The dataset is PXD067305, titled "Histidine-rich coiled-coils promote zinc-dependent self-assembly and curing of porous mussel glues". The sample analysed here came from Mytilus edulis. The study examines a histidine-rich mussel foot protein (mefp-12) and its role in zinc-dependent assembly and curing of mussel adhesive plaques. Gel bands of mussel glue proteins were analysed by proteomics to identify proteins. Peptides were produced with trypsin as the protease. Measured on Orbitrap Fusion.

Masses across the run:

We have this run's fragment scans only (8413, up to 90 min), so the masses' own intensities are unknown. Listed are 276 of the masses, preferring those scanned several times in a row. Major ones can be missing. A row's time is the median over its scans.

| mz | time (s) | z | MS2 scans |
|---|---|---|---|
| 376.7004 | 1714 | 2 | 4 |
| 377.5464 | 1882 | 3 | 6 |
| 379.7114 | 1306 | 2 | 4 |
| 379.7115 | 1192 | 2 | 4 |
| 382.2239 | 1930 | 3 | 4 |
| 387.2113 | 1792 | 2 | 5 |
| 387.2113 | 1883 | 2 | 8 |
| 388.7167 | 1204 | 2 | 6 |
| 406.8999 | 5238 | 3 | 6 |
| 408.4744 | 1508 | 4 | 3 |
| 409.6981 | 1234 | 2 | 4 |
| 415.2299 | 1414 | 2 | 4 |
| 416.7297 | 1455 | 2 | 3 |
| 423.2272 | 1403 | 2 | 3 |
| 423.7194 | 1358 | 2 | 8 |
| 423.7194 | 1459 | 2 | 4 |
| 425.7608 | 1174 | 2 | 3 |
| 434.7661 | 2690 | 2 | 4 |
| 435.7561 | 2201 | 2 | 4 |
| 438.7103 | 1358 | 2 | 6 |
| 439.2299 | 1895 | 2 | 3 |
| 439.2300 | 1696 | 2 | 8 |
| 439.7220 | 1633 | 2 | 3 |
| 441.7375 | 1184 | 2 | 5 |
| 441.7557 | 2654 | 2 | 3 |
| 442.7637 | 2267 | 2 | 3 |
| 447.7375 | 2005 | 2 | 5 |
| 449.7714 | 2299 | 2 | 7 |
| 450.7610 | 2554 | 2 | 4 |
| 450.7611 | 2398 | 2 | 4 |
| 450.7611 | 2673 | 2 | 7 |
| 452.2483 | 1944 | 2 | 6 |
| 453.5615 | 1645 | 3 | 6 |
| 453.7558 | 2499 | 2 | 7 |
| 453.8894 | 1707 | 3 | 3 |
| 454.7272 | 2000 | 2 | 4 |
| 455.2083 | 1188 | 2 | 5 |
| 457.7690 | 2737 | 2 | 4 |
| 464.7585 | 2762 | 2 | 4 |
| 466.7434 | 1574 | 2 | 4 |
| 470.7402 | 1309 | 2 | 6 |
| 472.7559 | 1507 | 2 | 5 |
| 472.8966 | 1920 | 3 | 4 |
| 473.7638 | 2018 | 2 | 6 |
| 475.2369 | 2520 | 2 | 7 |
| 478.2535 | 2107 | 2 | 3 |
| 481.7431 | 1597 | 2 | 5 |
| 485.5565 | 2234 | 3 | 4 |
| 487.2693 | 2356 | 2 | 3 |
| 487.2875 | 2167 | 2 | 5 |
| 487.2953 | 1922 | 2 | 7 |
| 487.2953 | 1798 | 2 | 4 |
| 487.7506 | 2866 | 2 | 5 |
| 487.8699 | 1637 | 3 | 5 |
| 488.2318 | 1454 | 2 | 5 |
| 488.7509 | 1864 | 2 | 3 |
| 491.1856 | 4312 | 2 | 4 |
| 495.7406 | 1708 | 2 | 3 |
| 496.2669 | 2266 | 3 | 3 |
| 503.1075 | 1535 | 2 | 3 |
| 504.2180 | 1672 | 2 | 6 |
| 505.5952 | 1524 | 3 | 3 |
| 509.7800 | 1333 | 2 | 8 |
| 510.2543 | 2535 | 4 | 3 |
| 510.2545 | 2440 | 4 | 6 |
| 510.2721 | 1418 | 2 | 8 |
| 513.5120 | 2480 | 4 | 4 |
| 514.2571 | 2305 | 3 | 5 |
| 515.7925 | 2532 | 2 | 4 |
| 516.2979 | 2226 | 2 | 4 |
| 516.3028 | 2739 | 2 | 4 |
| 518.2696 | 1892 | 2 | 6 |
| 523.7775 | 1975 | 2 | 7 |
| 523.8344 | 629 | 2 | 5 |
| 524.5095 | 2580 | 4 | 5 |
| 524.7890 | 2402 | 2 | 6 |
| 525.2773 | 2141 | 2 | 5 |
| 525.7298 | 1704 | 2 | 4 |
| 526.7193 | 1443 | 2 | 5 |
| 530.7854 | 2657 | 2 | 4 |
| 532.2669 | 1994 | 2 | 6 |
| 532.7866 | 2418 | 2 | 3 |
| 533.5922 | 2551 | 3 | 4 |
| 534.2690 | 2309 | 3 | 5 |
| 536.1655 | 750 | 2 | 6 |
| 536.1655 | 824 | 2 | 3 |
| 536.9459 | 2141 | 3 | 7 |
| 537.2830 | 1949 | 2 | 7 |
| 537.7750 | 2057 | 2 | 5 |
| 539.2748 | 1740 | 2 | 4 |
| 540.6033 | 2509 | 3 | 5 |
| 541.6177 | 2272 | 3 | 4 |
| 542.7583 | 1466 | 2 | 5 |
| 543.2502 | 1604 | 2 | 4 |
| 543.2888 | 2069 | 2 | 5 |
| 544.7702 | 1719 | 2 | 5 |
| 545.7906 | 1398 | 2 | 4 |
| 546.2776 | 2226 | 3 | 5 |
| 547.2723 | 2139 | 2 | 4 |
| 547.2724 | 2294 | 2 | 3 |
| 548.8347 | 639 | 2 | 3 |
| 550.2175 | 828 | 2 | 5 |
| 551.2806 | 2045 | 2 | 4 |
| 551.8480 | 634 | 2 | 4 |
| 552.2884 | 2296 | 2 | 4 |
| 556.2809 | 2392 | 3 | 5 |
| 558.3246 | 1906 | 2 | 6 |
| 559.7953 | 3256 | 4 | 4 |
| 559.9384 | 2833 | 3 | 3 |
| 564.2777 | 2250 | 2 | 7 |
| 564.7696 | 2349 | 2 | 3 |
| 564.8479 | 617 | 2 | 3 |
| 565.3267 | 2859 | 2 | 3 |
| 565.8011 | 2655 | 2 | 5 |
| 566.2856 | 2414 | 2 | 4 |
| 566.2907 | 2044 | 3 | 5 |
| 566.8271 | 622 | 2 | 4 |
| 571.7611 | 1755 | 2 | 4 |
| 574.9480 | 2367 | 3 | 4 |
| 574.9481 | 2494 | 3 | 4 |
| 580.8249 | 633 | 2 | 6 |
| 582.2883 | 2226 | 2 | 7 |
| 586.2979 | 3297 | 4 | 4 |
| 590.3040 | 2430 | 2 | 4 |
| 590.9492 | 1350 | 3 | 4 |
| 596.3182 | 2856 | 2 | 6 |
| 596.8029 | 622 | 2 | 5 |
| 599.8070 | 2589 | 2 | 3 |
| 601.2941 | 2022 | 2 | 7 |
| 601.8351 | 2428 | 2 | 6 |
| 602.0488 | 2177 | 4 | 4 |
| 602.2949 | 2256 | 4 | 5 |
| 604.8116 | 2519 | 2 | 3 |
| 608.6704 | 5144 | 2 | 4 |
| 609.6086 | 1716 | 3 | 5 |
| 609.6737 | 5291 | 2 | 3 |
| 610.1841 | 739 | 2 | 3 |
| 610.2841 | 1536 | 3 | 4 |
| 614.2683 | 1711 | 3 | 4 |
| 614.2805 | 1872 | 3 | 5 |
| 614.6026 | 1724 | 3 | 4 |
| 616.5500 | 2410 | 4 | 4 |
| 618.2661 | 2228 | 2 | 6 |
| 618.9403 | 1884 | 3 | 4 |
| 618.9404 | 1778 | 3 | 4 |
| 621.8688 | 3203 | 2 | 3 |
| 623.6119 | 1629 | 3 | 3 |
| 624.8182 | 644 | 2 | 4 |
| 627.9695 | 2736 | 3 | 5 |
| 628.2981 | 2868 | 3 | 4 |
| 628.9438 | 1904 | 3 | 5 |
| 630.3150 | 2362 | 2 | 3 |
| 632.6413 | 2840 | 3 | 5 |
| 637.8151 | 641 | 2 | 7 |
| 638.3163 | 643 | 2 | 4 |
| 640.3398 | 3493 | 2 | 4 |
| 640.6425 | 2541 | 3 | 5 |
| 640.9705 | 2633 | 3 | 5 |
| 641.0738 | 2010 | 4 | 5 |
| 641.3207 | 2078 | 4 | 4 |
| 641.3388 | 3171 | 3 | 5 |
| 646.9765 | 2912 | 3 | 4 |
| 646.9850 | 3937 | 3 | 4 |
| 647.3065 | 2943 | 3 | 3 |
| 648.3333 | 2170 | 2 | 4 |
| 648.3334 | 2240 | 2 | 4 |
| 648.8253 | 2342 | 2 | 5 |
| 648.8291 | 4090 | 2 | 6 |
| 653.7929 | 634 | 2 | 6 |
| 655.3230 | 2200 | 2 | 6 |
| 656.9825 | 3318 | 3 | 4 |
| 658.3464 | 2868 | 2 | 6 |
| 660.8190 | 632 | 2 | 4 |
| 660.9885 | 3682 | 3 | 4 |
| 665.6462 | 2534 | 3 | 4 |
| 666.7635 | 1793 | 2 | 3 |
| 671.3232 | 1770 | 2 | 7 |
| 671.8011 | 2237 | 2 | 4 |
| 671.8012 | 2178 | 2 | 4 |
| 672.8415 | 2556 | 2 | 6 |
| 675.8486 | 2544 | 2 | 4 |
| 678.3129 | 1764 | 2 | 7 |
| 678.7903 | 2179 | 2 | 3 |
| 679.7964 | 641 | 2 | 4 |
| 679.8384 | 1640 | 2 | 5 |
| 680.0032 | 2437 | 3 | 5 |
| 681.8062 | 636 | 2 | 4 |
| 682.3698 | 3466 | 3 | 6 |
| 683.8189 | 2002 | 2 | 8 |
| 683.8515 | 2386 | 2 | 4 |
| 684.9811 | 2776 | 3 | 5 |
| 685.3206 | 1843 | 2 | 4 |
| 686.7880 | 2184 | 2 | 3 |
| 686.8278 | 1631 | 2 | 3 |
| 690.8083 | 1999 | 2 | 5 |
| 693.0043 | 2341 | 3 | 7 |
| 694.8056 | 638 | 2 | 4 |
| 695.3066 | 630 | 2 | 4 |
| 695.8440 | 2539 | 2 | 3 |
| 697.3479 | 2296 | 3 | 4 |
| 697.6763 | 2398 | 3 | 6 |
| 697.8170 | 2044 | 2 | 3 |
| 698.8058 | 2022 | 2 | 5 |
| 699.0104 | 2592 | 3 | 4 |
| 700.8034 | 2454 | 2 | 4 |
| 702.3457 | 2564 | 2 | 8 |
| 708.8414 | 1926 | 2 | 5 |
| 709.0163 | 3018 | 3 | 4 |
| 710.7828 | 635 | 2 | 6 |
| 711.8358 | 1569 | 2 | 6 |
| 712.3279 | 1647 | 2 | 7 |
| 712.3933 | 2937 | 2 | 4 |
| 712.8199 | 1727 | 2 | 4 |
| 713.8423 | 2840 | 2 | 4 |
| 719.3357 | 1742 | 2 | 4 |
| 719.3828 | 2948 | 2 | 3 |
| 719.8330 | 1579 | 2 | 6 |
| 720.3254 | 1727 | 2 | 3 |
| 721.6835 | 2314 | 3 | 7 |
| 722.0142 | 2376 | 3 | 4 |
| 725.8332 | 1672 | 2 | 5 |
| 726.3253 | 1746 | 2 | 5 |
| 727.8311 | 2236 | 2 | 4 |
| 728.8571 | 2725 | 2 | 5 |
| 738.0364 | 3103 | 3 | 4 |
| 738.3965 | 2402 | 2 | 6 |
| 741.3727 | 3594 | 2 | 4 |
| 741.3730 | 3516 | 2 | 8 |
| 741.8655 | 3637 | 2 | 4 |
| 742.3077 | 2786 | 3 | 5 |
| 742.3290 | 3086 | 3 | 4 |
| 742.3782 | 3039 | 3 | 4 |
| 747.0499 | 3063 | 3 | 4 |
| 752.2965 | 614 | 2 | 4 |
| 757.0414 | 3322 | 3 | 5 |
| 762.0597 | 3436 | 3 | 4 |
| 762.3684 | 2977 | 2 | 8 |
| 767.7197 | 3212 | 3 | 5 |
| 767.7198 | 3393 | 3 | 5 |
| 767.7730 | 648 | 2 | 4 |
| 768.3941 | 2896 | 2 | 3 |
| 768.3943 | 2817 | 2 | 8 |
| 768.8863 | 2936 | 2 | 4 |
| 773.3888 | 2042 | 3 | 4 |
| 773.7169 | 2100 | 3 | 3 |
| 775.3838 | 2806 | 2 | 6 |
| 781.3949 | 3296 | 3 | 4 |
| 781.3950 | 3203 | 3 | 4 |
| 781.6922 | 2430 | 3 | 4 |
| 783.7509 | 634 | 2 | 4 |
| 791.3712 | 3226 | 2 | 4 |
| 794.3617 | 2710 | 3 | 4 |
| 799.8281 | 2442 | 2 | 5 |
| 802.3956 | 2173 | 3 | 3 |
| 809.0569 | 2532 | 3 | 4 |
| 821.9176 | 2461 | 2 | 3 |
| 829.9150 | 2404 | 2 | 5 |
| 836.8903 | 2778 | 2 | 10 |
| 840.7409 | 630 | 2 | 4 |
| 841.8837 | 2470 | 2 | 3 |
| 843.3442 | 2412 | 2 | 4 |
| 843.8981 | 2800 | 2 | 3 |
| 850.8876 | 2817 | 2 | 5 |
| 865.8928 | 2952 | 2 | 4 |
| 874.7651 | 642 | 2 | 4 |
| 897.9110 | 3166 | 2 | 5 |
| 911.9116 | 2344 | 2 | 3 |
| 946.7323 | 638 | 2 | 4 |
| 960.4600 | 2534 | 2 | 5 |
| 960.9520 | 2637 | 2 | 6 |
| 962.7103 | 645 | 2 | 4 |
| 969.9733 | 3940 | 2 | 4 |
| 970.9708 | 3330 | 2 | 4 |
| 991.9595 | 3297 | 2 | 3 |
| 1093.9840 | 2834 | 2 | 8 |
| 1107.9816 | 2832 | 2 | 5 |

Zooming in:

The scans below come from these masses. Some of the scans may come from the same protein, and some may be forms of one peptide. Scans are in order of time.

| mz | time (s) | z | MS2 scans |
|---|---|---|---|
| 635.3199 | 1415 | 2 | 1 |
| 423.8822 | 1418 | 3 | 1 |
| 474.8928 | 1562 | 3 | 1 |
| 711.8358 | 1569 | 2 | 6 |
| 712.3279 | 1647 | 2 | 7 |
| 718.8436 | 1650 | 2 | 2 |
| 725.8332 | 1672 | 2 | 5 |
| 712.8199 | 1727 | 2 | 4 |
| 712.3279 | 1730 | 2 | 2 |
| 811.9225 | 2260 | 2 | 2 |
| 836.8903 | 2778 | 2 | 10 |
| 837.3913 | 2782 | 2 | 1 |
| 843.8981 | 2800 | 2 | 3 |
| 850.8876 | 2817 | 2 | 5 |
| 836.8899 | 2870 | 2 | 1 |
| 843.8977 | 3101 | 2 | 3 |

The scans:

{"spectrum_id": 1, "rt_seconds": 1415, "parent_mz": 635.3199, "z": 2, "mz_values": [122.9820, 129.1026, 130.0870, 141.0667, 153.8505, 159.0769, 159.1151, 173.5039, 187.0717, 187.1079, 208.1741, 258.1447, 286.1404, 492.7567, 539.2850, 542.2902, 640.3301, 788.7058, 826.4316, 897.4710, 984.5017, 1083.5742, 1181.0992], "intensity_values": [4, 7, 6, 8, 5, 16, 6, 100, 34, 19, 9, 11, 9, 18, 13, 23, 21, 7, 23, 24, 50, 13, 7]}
Likeliest peptide: GEVSAK(cm)TTYQK - likely
Identified fragments: y1-H2O at 129.1026, y1-NH3 at 130.0870, a2 at 159.0769, internal-VS-CO at 159.1151, b2 at 187.0717, internal-VS at 187.1079, a3 at 258.1447, b3 at 286.1404, y8^2+ at 492.7567, y4 at 539.2850, y9^2+ at 542.2902, y5 at 640.3301, y6 at 826.4316, y7 at 897.4710, y8 at 984.5017, y9 at 1083.5742

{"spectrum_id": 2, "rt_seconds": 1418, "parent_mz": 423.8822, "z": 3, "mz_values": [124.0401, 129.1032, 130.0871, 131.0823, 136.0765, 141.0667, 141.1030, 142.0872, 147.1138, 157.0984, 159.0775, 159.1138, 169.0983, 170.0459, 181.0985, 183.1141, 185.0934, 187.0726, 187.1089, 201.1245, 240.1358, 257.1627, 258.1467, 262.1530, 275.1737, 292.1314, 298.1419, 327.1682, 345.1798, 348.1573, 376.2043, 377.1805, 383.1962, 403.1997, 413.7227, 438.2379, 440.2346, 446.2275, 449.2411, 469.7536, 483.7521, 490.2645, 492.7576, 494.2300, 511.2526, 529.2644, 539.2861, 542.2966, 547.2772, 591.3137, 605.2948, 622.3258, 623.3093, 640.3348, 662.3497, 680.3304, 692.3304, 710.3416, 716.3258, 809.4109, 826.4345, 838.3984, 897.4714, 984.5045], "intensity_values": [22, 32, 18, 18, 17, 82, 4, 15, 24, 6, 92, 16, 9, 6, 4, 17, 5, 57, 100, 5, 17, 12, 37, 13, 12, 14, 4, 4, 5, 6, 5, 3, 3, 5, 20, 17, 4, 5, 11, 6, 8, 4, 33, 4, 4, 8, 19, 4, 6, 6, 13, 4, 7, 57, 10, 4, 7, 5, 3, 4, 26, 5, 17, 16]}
Likeliest peptide: GEVSAK(cm)TTYQK - likely
Identified fragments: y1-H2O at 129.1032, y1-NH3 at 130.0871, Y immonium at 136.0765, y1 at 147.1138, a2 at 159.0775, internal-VS-CO at 159.1138, internal-VS-H2O at 169.0983, b2 at 187.0726, internal-VS at 187.1089, y2-H2O at 257.1627, a3 at 258.1467, y2 at 275.1737, internal-YQ at 292.1314, internal-SAK(cm)-H2O at 327.1682, internal-SAK(cm) at 345.1798, y6^2+ at 413.7227, y3 at 438.2379, y7-H2O^2+ at 440.2346, internal-SAK(cm)T at 446.2275, y7^2+ at 449.2411, y8-H2O^2+ at 483.7521, y8^2+ at 492.7576, internal-TTYQ at 494.2300, y4 at 539.2861, y9^2+ at 542.2966, y5-H2O at 622.3258, y5-NH3 at 623.3093, y5 at 640.3348, y6-NH3 at 809.4109, y6 at 826.4345, y7 at 897.4714, y8 at 984.5045

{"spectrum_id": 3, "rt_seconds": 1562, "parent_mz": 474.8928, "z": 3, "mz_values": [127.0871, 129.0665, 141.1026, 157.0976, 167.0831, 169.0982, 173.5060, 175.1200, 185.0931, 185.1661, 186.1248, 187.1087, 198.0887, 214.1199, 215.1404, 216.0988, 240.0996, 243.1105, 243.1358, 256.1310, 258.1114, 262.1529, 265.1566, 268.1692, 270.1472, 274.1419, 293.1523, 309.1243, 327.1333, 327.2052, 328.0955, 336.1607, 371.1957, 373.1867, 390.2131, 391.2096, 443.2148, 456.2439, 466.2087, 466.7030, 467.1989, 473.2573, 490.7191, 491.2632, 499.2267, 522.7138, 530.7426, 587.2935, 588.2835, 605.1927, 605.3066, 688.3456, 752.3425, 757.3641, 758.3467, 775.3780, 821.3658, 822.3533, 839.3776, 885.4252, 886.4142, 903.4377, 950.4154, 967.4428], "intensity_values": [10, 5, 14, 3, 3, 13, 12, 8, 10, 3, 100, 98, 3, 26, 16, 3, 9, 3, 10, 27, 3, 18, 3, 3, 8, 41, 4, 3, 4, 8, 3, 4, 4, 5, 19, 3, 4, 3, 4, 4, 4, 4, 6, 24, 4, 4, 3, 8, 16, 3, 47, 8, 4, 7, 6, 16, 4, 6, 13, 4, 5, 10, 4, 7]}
Likeliest peptide: NVIEQSM(ox)NTQSR - confident
Identified fragments: y1 at 175.1200, a2 at 186.1248, internal-QS-H2O at 198.0887, b2 at 214.1199, internal-IE-CO at 215.1404, internal-QS at 216.0988, internal-EQ-H2O at 240.0996, internal-IE at 243.1358, internal-EQ at 258.1114, y2 at 262.1529, b3 at 327.2052, internal-IEQ at 371.1957, y3-NH3 at 373.1867, y3 at 390.2131, b4 at 456.2439, y4-H2O at 473.2573, y4 at 491.2632, y5-H2O at 587.2935, y5-NH3 at 588.2835, y5 at 605.3066, y6-CH4SO at 688.3456, y6 at 752.3425, y7-CH4SO at 775.3780, y7-H2O at 821.3658, y7-NH3 at 822.3533, y7 at 839.3776, y8-CH4SO at 903.4377, y8-NH3 at 950.4154, y8 at 967.4428

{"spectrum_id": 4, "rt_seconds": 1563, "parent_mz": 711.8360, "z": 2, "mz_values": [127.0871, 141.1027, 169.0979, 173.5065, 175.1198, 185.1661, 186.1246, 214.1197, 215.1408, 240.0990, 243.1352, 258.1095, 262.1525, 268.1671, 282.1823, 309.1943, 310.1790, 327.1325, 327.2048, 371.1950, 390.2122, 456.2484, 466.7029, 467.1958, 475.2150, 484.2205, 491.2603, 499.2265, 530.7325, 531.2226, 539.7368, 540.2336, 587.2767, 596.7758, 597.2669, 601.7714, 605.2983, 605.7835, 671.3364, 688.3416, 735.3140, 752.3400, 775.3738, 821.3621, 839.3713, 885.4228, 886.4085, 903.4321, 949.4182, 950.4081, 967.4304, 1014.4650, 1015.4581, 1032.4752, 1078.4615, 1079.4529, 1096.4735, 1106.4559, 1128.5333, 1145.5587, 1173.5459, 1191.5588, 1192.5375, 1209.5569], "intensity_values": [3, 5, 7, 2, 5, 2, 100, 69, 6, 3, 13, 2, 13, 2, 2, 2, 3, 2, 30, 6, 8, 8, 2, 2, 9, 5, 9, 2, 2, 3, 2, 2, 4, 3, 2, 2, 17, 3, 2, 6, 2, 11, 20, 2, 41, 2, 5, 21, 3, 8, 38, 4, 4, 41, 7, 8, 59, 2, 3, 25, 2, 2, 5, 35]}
Same neutral mass as scan 3, in a different charge state and at about the same time. Shared peaks include that scan's y1, y2, y3, y4, y5, y6, y7 and y8.
Likeliest peptide: NVIEQSM(ox)NTQSR - confident
Identified fragments: y1 at 175.1198, a2 at 186.1246, b2 at 214.1197, internal-IE-CO at 215.1408, internal-EQ-H2O at 240.0990, internal-IE at 243.1352, internal-EQ at 258.1095, y2 at 262.1525, b3-H2O at 309.1943, b3-NH3 at 310.1790, b3 at 327.2048, internal-IEQ at 371.1950, y3 at 390.2122, b4 at 456.2484, y8-H2O^2+ at 475.2150, y8^2+ at 484.2205, y4 at 491.2603, y9-H2O^2+ at 539.7368, y9-H2O^2+ isotope at 540.2336, y10-NH3^2+ at 596.7758, y5 at 605.2983, b6 at 671.3364, y6-CH4SO at 688.3416, y6-NH3 at 735.3140, y6 at 752.3400, y7-CH4SO at 775.3738, y7-H2O at 821.3621, y7 at 839.3713, y8-CH4SO at 903.4321, y8-H2O at 949.4182, y8-NH3 at 950.4081, y8 at 967.4304, b9-H2O at 1015.4581, y9-CH4SO at 1032.4752, y9-H2O at 1078.4615, y9-NH3 at 1079.4529, y9 at 1096.4735, y10-CH4SO at 1145.5587, y10-H2O at 1191.5588, y10-NH3 at 1192.5375, y10 at 1209.5569

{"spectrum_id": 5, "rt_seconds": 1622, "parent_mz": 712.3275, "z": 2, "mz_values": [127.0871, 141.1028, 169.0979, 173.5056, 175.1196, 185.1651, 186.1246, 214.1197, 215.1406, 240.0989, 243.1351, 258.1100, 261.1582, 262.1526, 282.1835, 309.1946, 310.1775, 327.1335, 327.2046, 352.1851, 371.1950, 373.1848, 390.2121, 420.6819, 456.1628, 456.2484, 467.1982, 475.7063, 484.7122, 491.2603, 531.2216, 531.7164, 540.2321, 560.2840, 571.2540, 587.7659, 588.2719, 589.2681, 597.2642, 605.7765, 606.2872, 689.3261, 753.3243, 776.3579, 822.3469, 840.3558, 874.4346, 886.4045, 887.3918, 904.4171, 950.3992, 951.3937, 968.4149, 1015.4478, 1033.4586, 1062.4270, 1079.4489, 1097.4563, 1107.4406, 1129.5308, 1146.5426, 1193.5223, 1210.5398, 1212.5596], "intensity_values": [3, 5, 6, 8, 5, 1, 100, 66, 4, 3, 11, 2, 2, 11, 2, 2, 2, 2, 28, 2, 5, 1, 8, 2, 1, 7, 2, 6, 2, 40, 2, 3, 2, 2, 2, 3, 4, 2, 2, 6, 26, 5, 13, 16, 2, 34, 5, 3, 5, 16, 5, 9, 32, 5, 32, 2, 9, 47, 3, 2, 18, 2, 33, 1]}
Relative to scan 4, the neutral mass is about 0.98 Da heavier. The peaks in common include that scan's b2, b3, b4, y1, y2, y3 and y4. Shifted by that mass, divided by the ion's charge: scan 4's y5 to 606.2872, y6 to 753.3243, y7 to 840.3558, y8 to 968.4149, y8^2+ to 484.7122.
Likeliest peptide: NVIEQSM(ox)N(deam)TQSR - confident
Identified fragments: y1 at 175.1196, a2 at 186.1246, b2 at 214.1197, internal-IE-CO at 215.1406, internal-EQ-H2O at 240.0989, internal-IE at 243.1351, internal-EQ at 258.1100, y2 at 262.1526, b3-H2O at 309.1946, b3-NH3 at 310.1775, b3 at 327.2046, internal-IEQ at 371.1950, y3-NH3 at 373.1848, y3 at 390.2121, y7^2+ at 420.6819, b4 at 456.2484, y8-H2O^2+ at 475.7063, y8^2+ at 484.7122, y4 at 491.2603, y9-H2O^2+ at 540.2321, y5-H2O at 588.2719, y10-NH3^2+ at 597.2642, y10^2+ at 605.7765, y5 at 606.2872, y6-CH4SO at 689.3261, y6 at 753.3243, y7-CH4SO at 776.3579, y7-H2O at 822.3469, y7 at 840.3558, y8-CH4SO at 904.4171, y8-H2O at 950.3992, y8-NH3 at 951.3937, y8 at 968.4149, y9-CH4SO at 1033.4586, y9-H2O at 1079.4489, y9 at 1097.4563, y10-CH4SO at 1146.5426, y10-NH3 at 1193.5223, y10 at 1210.5398

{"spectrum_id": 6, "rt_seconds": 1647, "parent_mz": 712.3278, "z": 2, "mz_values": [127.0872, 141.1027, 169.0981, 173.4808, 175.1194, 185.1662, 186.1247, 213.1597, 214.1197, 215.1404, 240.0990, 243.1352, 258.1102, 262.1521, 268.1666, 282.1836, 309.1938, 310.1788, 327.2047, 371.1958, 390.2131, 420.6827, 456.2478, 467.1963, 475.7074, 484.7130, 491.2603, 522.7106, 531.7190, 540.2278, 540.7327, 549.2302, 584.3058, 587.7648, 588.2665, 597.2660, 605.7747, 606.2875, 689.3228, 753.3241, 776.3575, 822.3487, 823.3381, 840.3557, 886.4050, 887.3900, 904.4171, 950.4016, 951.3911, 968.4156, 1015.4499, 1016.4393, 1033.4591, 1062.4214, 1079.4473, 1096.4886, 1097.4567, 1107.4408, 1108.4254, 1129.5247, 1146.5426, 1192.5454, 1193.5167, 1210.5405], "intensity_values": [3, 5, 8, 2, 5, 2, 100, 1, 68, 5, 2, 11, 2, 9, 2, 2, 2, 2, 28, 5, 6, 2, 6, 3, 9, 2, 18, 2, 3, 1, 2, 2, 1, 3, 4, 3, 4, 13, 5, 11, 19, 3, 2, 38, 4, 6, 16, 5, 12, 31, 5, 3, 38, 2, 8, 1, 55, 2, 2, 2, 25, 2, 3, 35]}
The same precursor as scan 5 and at about the same time. The peaks in common include that scan's y6, y7, y7^2+, y8, y8^2+, y9, y10 and y10^2+.
Likeliest peptide: NVIEQSM(ox)N(deam)TQSR - confident
Identified fragments: y1 at 175.1194, internal-VI-CO at 185.1662, a2 at 186.1247, internal-VI at 213.1597, b2 at 214.1197, internal-IE-CO at 215.1404, internal-EQ-H2O at 240.0990, internal-IE at 243.1352, internal-EQ at 258.1102, y2 at 262.1521, b3-H2O at 309.1938, b3-NH3 at 310.1788, b3 at 327.2047, internal-IEQ at 371.1958, y3 at 390.2131, y7^2+ at 420.6827, b4 at 456.2478, y8-H2O^2+ at 475.7074, y8^2+ at 484.7130, y4 at 491.2603, y9-H2O^2+ at 540.2278, y9^2+ at 549.2302, b5 at 584.3058, y10-NH3^2+ at 597.2660, y10^2+ at 605.7747, y5 at 606.2875, y6-CH4SO at 689.3228, y6 at 753.3241, y7-CH4SO at 776.3575, y7-H2O at 822.3487, y7 at 840.3557, y8-CH4SO at 904.4171, y8-H2O at 950.4016, y8-NH3 at 951.3911, y8 at 968.4156, b9-H2O at 1016.4393, y9-CH4SO at 1033.4591, y9-H2O at 1079.4473, y9 at 1097.4567, y10-CH4SO at 1146.5426, y10-NH3 at 1193.5167, y10 at 1210.5405

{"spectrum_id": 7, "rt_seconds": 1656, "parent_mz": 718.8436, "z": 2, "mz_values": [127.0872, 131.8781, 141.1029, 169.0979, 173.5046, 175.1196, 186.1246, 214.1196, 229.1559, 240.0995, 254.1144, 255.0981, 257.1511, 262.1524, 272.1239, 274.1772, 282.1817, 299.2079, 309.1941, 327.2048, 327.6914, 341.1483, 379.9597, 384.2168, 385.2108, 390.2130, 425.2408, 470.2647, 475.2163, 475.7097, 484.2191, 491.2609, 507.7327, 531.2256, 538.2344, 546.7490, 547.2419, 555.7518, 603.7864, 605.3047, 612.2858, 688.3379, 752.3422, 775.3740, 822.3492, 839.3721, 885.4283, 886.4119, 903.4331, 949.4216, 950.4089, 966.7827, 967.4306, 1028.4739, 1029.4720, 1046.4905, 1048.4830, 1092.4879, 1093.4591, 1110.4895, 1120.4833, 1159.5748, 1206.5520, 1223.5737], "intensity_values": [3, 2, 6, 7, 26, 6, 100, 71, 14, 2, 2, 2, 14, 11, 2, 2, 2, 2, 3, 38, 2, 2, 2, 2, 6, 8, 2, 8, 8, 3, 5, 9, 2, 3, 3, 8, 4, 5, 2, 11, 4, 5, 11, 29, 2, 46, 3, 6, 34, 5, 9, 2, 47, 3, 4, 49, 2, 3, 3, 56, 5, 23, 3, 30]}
Against scan 4, this peptide measures about 14.02 Da heavier. Shared peaks include scan 4's y2, y3, y4, y5, y6, y7, y8 and y8^2+. Moved by the same mass: that scan's b4 to 470.2647, y9 to 1110.4895, y10 to 1223.5737.
Likeliest peptide: NVIE(me)QSM(ox)NTQSR - probable
Identified fragments: y1 at 175.1196, a2 at 186.1246, b2 at 214.1196, internal-IE(me)-CO at 229.1559, internal-E(me)Q-H2O at 254.1144, internal-IE(me) at 257.1511, y2 at 262.1524, internal-E(me)Q at 272.1239, a3 at 299.2079, b3-H2O at 309.1941, b3 at 327.2048, internal-IE(me)Q at 385.2108, y3 at 390.2130, b4 at 470.2647, y8-H2O^2+ at 475.2163, y8-NH3^2+ at 475.7097, y8^2+ at 484.2191, y4 at 491.2609, y9-H2O^2+ at 546.7490, y9^2+ at 555.7518, y5 at 605.3047, y10^2+ at 612.2858, y6-CH4SO at 688.3379, y6 at 752.3422, y7-CH4SO at 775.3740, y7-NH3 at 822.3492, y7 at 839.3721, y8-CH4SO at 903.4331, y8-H2O at 949.4216, y8-NH3 at 950.4089, y8 at 967.4306, b9-H2O at 1029.4720, y9-CH4SO at 1046.4905, y9-H2O at 1092.4879, y9-NH3 at 1093.4591, y9 at 1110.4895, y10-CH4SO at 1159.5748, y10-NH3 at 1206.5520, y10 at 1223.5737

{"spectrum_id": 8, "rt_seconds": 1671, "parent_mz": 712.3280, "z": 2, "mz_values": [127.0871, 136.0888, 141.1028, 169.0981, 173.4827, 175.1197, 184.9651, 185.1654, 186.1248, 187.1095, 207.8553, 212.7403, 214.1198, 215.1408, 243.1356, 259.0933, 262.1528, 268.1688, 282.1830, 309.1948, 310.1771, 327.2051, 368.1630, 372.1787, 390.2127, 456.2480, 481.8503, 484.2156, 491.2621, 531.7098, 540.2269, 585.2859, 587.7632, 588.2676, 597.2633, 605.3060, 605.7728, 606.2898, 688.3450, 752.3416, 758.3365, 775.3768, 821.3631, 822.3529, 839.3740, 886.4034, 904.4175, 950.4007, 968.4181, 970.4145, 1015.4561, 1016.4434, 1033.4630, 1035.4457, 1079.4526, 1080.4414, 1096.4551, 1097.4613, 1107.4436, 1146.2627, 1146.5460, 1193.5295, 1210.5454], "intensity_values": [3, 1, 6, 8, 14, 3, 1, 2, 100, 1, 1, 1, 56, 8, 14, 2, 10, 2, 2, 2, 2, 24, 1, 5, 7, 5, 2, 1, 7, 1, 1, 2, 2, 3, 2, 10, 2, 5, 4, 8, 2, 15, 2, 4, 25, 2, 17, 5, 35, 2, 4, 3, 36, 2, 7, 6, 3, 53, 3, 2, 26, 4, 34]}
The same precursor as scan 6 and at about the same time. A modification may sit on another residue here, which would move the fragments between the two sites. Shared peaks include scan 6's y1, y2, y3, y4, y8, y9, y10 and y10^2+.
Likeliest peptide: NVIEQ(deam)SM(ox)NTQSR - confident
Identified fragments: y1 at 175.1197, a2 at 186.1248, b2 at 214.1198, internal-IE-CO at 215.1408, internal-IE at 243.1356, internal-EQ(deam) at 259.0933, y2 at 262.1528, b3-H2O at 309.1948, b3-NH3 at 310.1771, b3 at 327.2051, y6-NH3^2+ at 368.1630, internal-IEQ(deam) at 372.1787, y3 at 390.2127, b4 at 456.2480, y4 at 491.2621, y9-H2O^2+ at 540.2269, y10-NH3^2+ at 597.2633, y5 at 605.3060, y10^2+ at 605.7728, y6-CH4SO at 688.3450, y6 at 752.3416, y7-CH4SO at 775.3768, y7-H2O at 821.3631, y7-NH3 at 822.3529, y7 at 839.3740, y8-CH4SO at 904.4175, y8-H2O at 950.4007, y8 at 968.4181, b9-H2O at 1016.4434, y9-CH4SO at 1033.4630, y9-H2O at 1079.4526, y9-NH3 at 1080.4414, y9 at 1097.4613, y10-CH4SO at 1146.5460, y10-NH3 at 1193.5295, y10 at 1210.5454

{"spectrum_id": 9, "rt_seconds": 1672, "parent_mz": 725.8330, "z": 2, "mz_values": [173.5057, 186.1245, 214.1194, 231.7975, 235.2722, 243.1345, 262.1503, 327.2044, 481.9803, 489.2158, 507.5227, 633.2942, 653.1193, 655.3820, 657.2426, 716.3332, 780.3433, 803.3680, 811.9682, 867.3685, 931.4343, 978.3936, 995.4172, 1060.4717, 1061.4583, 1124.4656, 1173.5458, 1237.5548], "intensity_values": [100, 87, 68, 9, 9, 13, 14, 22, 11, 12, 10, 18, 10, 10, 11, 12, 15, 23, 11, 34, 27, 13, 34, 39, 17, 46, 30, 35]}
Relative to scan 4, this peptide measures about 27.99 Da heavier. Shared peaks include scan 4's b2, b3 and y2. Moved by the same mass: scan 4's y5 to 633.2942, y6 to 780.3433, y7 to 867.3685, y8 to 995.4172, y9 to 1124.4656.
Likeliest peptide: NVIEQSM(ox)NT(fo)QSR - likely; NVIEQSM(ox)NTQS(fo)R - unlikely
Identified fragments (top candidate): a2 at 186.1245, b2 at 214.1194, internal-IE at 243.1345, y2 at 262.1503, b3 at 327.2044, y8-H2O^2+ at 489.2158, y5 at 633.2942, y6-CH4SO at 716.3332, y6 at 780.3433, y7-CH4SO at 803.3680, y7 at 867.3685, y8-NH3 at 978.3936, y8 at 995.4172, y9-CH4SO at 1060.4717, b9 at 1061.4583, y9 at 1124.4656, y10-CH4SO at 1173.5458, y10 at 1237.5548

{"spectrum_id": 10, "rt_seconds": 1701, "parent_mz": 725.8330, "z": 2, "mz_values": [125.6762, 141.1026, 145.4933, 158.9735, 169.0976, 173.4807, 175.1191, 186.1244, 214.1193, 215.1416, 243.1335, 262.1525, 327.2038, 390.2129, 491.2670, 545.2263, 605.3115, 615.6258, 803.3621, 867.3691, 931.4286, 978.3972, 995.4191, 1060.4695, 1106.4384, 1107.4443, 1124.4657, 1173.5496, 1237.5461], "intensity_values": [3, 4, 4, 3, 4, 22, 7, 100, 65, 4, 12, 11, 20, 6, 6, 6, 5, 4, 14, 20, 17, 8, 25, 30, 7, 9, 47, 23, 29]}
Against scan 4, this peptide measures about 27.99 Da heavier. Recurring here: scan 4's b2, b3, y1, y2, y3, y4 and y5. Moved by the same mass: that scan's y7 to 867.3691, y8 to 995.4191, y9 to 1124.4657, y10 to 1237.5461.
Likeliest peptide: NVIEQS(fo)M(ox)NTQSR - likely; NVIEQSM(ox)NT(fo)QSR - unlikely
Identified fragments (top candidate): y1 at 175.1191, a2 at 186.1244, b2 at 214.1193, internal-IE-CO at 215.1416, internal-IE at 243.1335, y2 at 262.1525, b3 at 327.2038, y3 at 390.2129, y4 at 491.2670, y5 at 605.3115, y7-CH4SO at 803.3621, y7 at 867.3691, y8-CH4SO at 931.4286, y8-NH3 at 978.3972, y8 at 995.4191, y9-CH4SO at 1060.4695, y9-H2O at 1106.4384, y9-NH3 at 1107.4443, y9 at 1124.4657, y10-CH4SO at 1173.5496, y10 at 1237.5461

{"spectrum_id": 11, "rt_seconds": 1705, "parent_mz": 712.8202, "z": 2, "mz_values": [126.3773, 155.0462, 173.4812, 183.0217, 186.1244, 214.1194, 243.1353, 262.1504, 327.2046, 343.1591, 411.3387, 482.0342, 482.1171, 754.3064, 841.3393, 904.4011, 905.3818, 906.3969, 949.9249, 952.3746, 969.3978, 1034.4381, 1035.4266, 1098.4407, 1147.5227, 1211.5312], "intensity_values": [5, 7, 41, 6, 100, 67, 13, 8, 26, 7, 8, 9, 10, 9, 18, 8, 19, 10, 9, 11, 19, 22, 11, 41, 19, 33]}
Compared with scan 8, this peptide measures about 0.98 Da heavier. Shared peaks include that scan's b2, b3 and y2. Moved by the same mass: that scan's y8 to 969.3978, y9 to 1098.4407, y10 to 1211.5312.
Likeliest peptide: NVIEQSM(ox)N(deam)TQ(deam)SR - probable
Identified fragments: a2 at 186.1244, b2 at 214.1194, internal-IE at 243.1353, y2 at 262.1504, b3 at 327.2046, y6 at 754.3064, y7 at 841.3393, y8-NH3 at 952.3746, y8 at 969.3978, y9-CH4SO at 1034.4381, y9 at 1098.4407, y10-CH4SO at 1147.5227, y10 at 1211.5312

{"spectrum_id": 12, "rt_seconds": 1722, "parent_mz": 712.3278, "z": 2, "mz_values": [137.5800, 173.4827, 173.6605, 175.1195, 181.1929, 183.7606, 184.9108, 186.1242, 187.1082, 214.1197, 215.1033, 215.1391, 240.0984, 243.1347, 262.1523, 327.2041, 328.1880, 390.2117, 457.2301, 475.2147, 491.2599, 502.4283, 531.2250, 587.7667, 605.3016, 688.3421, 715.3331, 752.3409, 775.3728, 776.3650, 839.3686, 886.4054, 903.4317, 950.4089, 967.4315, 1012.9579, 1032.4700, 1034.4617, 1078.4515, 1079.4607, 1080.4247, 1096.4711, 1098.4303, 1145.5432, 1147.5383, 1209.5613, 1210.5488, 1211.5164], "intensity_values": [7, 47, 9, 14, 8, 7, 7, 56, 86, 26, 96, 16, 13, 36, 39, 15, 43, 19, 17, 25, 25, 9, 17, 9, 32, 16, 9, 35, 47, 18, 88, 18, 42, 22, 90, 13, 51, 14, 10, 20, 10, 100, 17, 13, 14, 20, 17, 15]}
Same precursor as scan 6. A modification may sit on another residue here, which would move the fragments between the two sites. Shared peaks include that scan's y1, y2, y3 and y4.
Likeliest peptide: N(deam)VIEQSM(ox)NTQSR - probable
Identified fragments: y1 at 175.1195, a2 at 187.1082, b2 at 215.1033, internal-IE-CO at 215.1391, internal-IE at 243.1347, y2 at 262.1523, b3 at 328.1880, y3 at 390.2117, b4 at 457.2301, y8-H2O^2+ at 475.2147, y4 at 491.2599, y5 at 605.3016, y6-CH4SO at 688.3421, y6 at 752.3409, y7-CH4SO at 775.3728, y7 at 839.3686, y8-CH4SO at 903.4317, y8-NH3 at 950.4089, y8 at 967.4315, y9-CH4SO at 1032.4700, b9 at 1034.4617, y9-H2O at 1078.4515, y9-NH3 at 1079.4607, y9 at 1096.4711, y10 at 1209.5613

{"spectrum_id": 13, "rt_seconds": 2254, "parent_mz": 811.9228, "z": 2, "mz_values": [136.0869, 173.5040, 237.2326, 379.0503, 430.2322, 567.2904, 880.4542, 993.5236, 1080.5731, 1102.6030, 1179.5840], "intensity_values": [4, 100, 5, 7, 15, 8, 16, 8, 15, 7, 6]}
Likeliest peptide: TSTGPVSIAE(me)VHPEGK - possible
Identified fragments: y4 at 430.2322, y5 at 567.2904, y8 at 880.4542, y10 at 1080.5731

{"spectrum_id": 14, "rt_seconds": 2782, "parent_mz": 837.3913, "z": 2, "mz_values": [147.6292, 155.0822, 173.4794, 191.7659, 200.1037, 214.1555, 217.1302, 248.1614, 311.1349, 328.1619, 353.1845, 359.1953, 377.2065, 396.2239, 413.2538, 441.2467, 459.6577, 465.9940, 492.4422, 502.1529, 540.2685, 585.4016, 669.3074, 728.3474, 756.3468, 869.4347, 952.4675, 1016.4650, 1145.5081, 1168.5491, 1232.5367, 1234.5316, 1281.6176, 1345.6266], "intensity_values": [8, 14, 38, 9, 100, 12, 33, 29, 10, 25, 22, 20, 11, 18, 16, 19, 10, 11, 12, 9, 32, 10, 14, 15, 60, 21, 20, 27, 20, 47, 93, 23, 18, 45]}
Likeliest peptide: GAAQLSEM(ox)ISEYETK as its M+1 isotope - confident
Identified fragments: b3 at 200.1037, y2 at 248.1614, b4-NH3 at 311.1349, b4 at 328.1619, y3-H2O at 359.1953, y3 at 377.2065, a5 at 413.2538, b5 at 441.2467, y4 at 540.2685, y5 at 669.3074, y12-H2O^2+ at 728.3474, y6 at 756.3468, y7 at 869.4347, y8-CH4SO at 952.4675, y8 at 1016.4650, y9 at 1145.5081, y10-CH4SO at 1168.5491, y10 at 1232.5367, y11-CH4SO at 1281.6176, y11 at 1345.6266

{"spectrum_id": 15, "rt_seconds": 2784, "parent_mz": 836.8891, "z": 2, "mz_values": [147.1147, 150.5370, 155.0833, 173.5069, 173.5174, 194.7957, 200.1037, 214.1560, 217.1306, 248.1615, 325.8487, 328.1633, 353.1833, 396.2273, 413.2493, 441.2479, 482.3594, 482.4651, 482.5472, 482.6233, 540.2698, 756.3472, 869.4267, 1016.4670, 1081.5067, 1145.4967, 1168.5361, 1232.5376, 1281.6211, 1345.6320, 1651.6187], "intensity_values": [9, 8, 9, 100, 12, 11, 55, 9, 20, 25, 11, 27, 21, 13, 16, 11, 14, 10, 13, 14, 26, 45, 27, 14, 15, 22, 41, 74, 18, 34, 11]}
Likeliest peptide: GAAQLSEM(ox)ISEYETK - confident
Identified fragments: y1 at 147.1147, b3 at 200.1037, y2 at 248.1615, b4 at 328.1633, b5 at 441.2479, y4 at 540.2698, y6 at 756.3472, y7 at 869.4267, y8 at 1016.4670, y9-CH4SO at 1081.5067, y9 at 1145.4967, y10-CH4SO at 1168.5361, y10 at 1232.5376, y11-CH4SO at 1281.6211, y11 at 1345.6320

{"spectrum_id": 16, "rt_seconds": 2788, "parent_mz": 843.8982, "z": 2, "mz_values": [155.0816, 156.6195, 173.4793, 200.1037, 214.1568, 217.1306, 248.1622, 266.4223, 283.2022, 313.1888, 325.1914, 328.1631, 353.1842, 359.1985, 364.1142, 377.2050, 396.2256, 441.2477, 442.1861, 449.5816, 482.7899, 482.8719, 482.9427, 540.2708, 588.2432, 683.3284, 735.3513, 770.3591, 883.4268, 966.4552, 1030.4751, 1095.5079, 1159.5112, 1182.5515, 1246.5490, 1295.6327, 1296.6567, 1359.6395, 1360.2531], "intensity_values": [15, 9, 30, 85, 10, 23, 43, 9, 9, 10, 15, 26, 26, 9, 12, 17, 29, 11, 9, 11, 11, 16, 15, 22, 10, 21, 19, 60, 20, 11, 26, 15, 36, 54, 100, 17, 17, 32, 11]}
Relative to scan 15, the neutral mass is about 14.02 Da heavier. The peaks in common include that scan's b3, b4, b5, y2 and y4. Shifted by that mass: scan 15's y6 to 770.3591, y8 to 1030.4751, y9 to 1159.5112, y10 to 1246.5490, y11 to 1359.6395.
Likeliest peptide: GAAQLSEM(ox)ISE(me)YETK - probable
Identified fragments: b3 at 200.1037, y2 at 248.1622, internal-AQL at 313.1888, b4 at 328.1631, y3-H2O at 359.1985, y3 at 377.2050, b5 at 441.2477, y4 at 540.2708, y5 at 683.3284, y12-H2O^2+ at 735.3513, y6 at 770.3591, y8 at 1030.4751, y9 at 1159.5112, y10-CH4SO at 1182.5515, y10 at 1246.5490, y11-CH4SO at 1295.6327, y11 at 1359.6395

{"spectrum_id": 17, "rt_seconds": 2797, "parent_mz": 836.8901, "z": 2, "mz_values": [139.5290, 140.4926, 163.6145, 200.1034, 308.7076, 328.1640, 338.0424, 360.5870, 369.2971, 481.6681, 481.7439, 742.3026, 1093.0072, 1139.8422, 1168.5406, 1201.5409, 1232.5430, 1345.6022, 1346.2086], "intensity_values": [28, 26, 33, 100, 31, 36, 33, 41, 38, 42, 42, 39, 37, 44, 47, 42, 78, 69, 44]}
Same precursor as scan 15 and at about the same time. Shared peaks include that scan's b3, b4, y10 and y11.
Likeliest peptide: GAAQLSEM(ox)ISEYETK - possible
Identified fragments: b3 at 200.1034, b4 at 328.1640, y10-CH4SO at 1168.5406, y10 at 1232.5430, y11 at 1345.6022

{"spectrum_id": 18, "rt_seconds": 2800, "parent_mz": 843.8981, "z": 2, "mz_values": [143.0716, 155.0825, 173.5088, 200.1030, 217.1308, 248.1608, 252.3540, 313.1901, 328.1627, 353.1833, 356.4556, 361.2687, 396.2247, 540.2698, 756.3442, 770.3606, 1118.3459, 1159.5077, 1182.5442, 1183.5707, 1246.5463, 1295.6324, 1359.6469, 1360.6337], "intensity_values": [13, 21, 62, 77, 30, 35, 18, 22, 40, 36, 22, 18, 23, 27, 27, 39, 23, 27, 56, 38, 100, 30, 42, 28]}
Same precursor as scan 16 and at about the same time. Recurring here: scan 16's b3, b4, y2, y4, y6, y9, y10 and y11.
Likeliest peptide: GAAQLSEM(ox)ISE(me)YETK - possible; GAAQLSE(me)M(ox)ISEYETK - unlikely
Identified fragments (top candidate): b3 at 200.1030, y2 at 248.1608, internal-AQL at 313.1901, b4 at 328.1627, y4 at 540.2698, y6 at 770.3606, y9 at 1159.5077, y10 at 1246.5463, y11-CH4SO at 1295.6324, y11 at 1359.6469

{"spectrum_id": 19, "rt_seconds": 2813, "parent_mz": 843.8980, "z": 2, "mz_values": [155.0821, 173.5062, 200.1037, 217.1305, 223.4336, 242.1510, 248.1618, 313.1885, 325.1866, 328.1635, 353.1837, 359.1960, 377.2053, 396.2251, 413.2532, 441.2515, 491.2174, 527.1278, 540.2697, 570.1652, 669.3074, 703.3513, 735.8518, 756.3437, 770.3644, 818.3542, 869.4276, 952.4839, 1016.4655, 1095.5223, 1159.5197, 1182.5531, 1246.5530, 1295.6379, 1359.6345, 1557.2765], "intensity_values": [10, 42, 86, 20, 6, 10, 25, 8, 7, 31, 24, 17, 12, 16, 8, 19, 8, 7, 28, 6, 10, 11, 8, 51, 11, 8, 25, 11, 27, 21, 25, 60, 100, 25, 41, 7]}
Same precursor as scan 16 and at about the same time. A modification may sit on another residue here, which would move the fragments between the two sites. Recurring here: scan 16's b4, b5, y2, y3, y4, y9, y10 and y11.
Likeliest peptide: GAAQLSE(me)M(ox)ISEYETK - probable
Identified fragments: b3 at 200.1037, internal-QL at 242.1510, y2 at 248.1618, internal-AQL at 313.1885, b4 at 328.1635, y3-H2O at 359.1960, y3 at 377.2053, a5 at 413.2532, b5 at 441.2515, internal-LSE(me)M(ox) at 491.2174, y4 at 540.2697, y5 at 669.3074, y6 at 756.3437, y7 at 869.4276, y8 at 1016.4655, y9-CH4SO at 1095.5223, y9 at 1159.5197, y10-CH4SO at 1182.5531, y10 at 1246.5530, y11-CH4SO at 1295.6379, y11 at 1359.6345

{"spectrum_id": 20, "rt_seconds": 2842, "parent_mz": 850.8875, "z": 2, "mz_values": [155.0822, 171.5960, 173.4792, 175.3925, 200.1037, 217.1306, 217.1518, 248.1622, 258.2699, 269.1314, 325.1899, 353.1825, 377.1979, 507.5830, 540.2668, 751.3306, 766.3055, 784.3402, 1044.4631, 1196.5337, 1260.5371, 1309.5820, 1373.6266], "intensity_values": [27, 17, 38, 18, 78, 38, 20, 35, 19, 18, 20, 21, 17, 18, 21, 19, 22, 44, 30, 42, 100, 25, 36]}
Against scan 15, this peptide measures about 28.00 Da heavier. Recurring here: that scan's b3, y2 and y4. Moved by the same mass: scan 15's y6 to 784.3402, y8 to 1044.4631, y10 to 1260.5371, y11 to 1373.6266.
Likeliest peptide: GAAQLSEM(ox)IS(fo)EYETK - probable
Identified fragments: b3 at 200.1037, y2 at 248.1622, y4 at 540.2668, y6 at 784.3402, y8 at 1044.4631, y10-CH4SO at 1196.5337, y10 at 1260.5371, y11 at 1373.6266

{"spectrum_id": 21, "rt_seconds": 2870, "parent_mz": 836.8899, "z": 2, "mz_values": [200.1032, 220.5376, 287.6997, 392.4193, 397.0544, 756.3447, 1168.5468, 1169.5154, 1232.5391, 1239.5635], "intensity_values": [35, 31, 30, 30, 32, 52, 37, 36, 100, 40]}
Same precursor as scan 15. Shared peaks include scan 15's b3, y6 and y10.
Likeliest peptide: GAAQLSEM(ox)ISEYETK - possible
Identified fragments: b3 at 200.1032, y6 at 756.3447, y10 at 1232.5391

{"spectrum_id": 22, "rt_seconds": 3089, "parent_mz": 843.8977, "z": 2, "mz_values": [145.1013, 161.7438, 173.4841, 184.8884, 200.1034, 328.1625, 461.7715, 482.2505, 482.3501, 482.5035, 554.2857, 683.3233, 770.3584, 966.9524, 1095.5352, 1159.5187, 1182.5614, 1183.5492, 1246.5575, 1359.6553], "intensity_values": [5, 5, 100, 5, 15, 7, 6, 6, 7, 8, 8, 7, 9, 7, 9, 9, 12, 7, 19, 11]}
The same precursor as scan 19, but 5 min later. A modification may sit on another residue here, which would move the fragments between the two sites. Shared peaks include that scan's b3, b4, y9, y10 and y11.
Likeliest peptide: GAAQLSEM(ox)ISEYE(me)TK - likely; GAAQLSEM(ox)ISE(me)YETK - unlikely
Identified fragments (top candidate): b3 at 200.1034, b4 at 328.1625, y4 at 554.2857, y5 at 683.3233, y6 at 770.3584, y9 at 1159.5187, y10-CH4SO at 1182.5614, y10 at 1246.5575, y11 at 1359.6553

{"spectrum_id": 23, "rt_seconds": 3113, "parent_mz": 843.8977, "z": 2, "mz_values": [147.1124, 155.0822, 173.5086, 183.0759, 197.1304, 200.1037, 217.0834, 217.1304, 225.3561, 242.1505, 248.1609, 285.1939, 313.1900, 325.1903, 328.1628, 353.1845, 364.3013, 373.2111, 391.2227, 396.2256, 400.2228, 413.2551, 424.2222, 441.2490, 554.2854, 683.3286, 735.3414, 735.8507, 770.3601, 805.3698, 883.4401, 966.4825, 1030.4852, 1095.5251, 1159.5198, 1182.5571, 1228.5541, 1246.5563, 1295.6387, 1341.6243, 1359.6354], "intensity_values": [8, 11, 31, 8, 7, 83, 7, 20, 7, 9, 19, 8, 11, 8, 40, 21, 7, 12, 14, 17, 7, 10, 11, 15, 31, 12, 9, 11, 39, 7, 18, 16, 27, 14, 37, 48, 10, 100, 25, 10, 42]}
Same precursor as scan 19, but 5 min later. A modification may sit on another residue here, which would move the fragments between the two sites. Recurring here: that scan's b3, b4, b5, y2, y9, y10 and y11.
Likeliest peptide: GAAQLSEM(ox)ISEYE(me)TK - probable
Identified fragments: y1 at 147.1124, b3 at 200.1037, internal-SE at 217.0834, internal-QL at 242.1505, y2 at 248.1609, internal-AQL at 313.1900, b4 at 328.1628, y3-H2O at 373.2111, y3 at 391.2227, internal-AQLS at 400.2228, a5 at 413.2551, b5-NH3 at 424.2222, b5 at 441.2490, y4 at 554.2854, y5 at 683.3286, y12-H2O^2+ at 735.3414, y12-NH3^2+ at 735.8507, y6 at 770.3601, y7 at 883.4401, y8-CH4SO at 966.4825, y8 at 1030.4852, y9-CH4SO at 1095.5251, y9 at 1159.5198, y10-CH4SO at 1182.5571, y10-H2O at 1228.5541, y10 at 1246.5563, y11-CH4SO at 1295.6387, y11-H2O at 1341.6243, y11 at 1359.6354

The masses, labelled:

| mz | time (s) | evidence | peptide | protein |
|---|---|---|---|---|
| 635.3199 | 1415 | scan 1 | GEVSAK(cm)TTYQK (uncertain) | Uncharacterized protein (A0A8S3TQ41), if the peptide is right |
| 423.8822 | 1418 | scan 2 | GEVSAK(cm)TTYQK (uncertain) | Uncharacterized protein (A0A8S3TQ41), if the peptide is right |
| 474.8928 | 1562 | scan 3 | NVIEQSM(ox)NTQSR | Uncharacterized protein (A0A8S3TQ41) |
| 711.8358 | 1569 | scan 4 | NVIEQSM(ox)NTQSR | Uncharacterized protein (A0A8S3TQ41) |
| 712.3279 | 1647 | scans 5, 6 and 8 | NVIEQ(deam)SM(ox)NTQSR | Uncharacterized protein (A0A8S3TQ41) |
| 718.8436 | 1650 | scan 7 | NVIE(me)QSM(ox)NTQSR | Uncharacterized protein (A0A8S3TQ41) |
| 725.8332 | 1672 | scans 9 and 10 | NVIEQS(fo)M(ox)NTQSR (site uncertain) | Uncharacterized protein (A0A8S3TQ41) |
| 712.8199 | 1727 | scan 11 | NVIEQSM(ox)N(deam)TQ(deam)SR | Uncharacterized protein (A0A8S3TQ41) |
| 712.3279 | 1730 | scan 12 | N(deam)VIEQSM(ox)NTQSR | Uncharacterized protein (A0A8S3TQ41) |
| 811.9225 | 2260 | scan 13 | TSTGPVSIAE(me)VHPEGK (only a guess) | Uncharacterized protein (A0A8S3TQ41), if the peptide is right |
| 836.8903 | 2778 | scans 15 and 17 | GAAQLSEM(ox)ISEYETK | Uncharacterized protein (A0A8S3TQ41) |
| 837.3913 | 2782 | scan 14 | GAAQLSEM(ox)ISEYETK as its M+1 isotope | Uncharacterized protein (A0A8S3TQ41) |
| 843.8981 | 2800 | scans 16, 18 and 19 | GAAQLSE(me)M(ox)ISEYETK | Uncharacterized protein (A0A8S3TQ41) |
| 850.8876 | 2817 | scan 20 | GAAQLSEM(ox)IS(fo)EYETK | Uncharacterized protein (A0A8S3TQ41) |
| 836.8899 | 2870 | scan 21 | GAAQLSEM(ox)ISEYETK (uncertain) | Uncharacterized protein (A0A8S3TQ41), if the peptide is right |
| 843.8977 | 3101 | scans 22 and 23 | GAAQLSEM(ox)ISEYE(me)TK | Uncharacterized protein (A0A8S3TQ41) |

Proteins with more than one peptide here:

- Scans 3, 4, 5, 6, 7, 8, 9, 10, 11, 12, 14, 15, 16, 18, 19, 20, 22 and 23: 2 peptides of Uncharacterized protein (MEDL_48358, A0A8S3TQ41). These scans cover residues 1158-1184 of its 1320 residues. Scans 1, 2, 13, 17 and 21 may belong here too.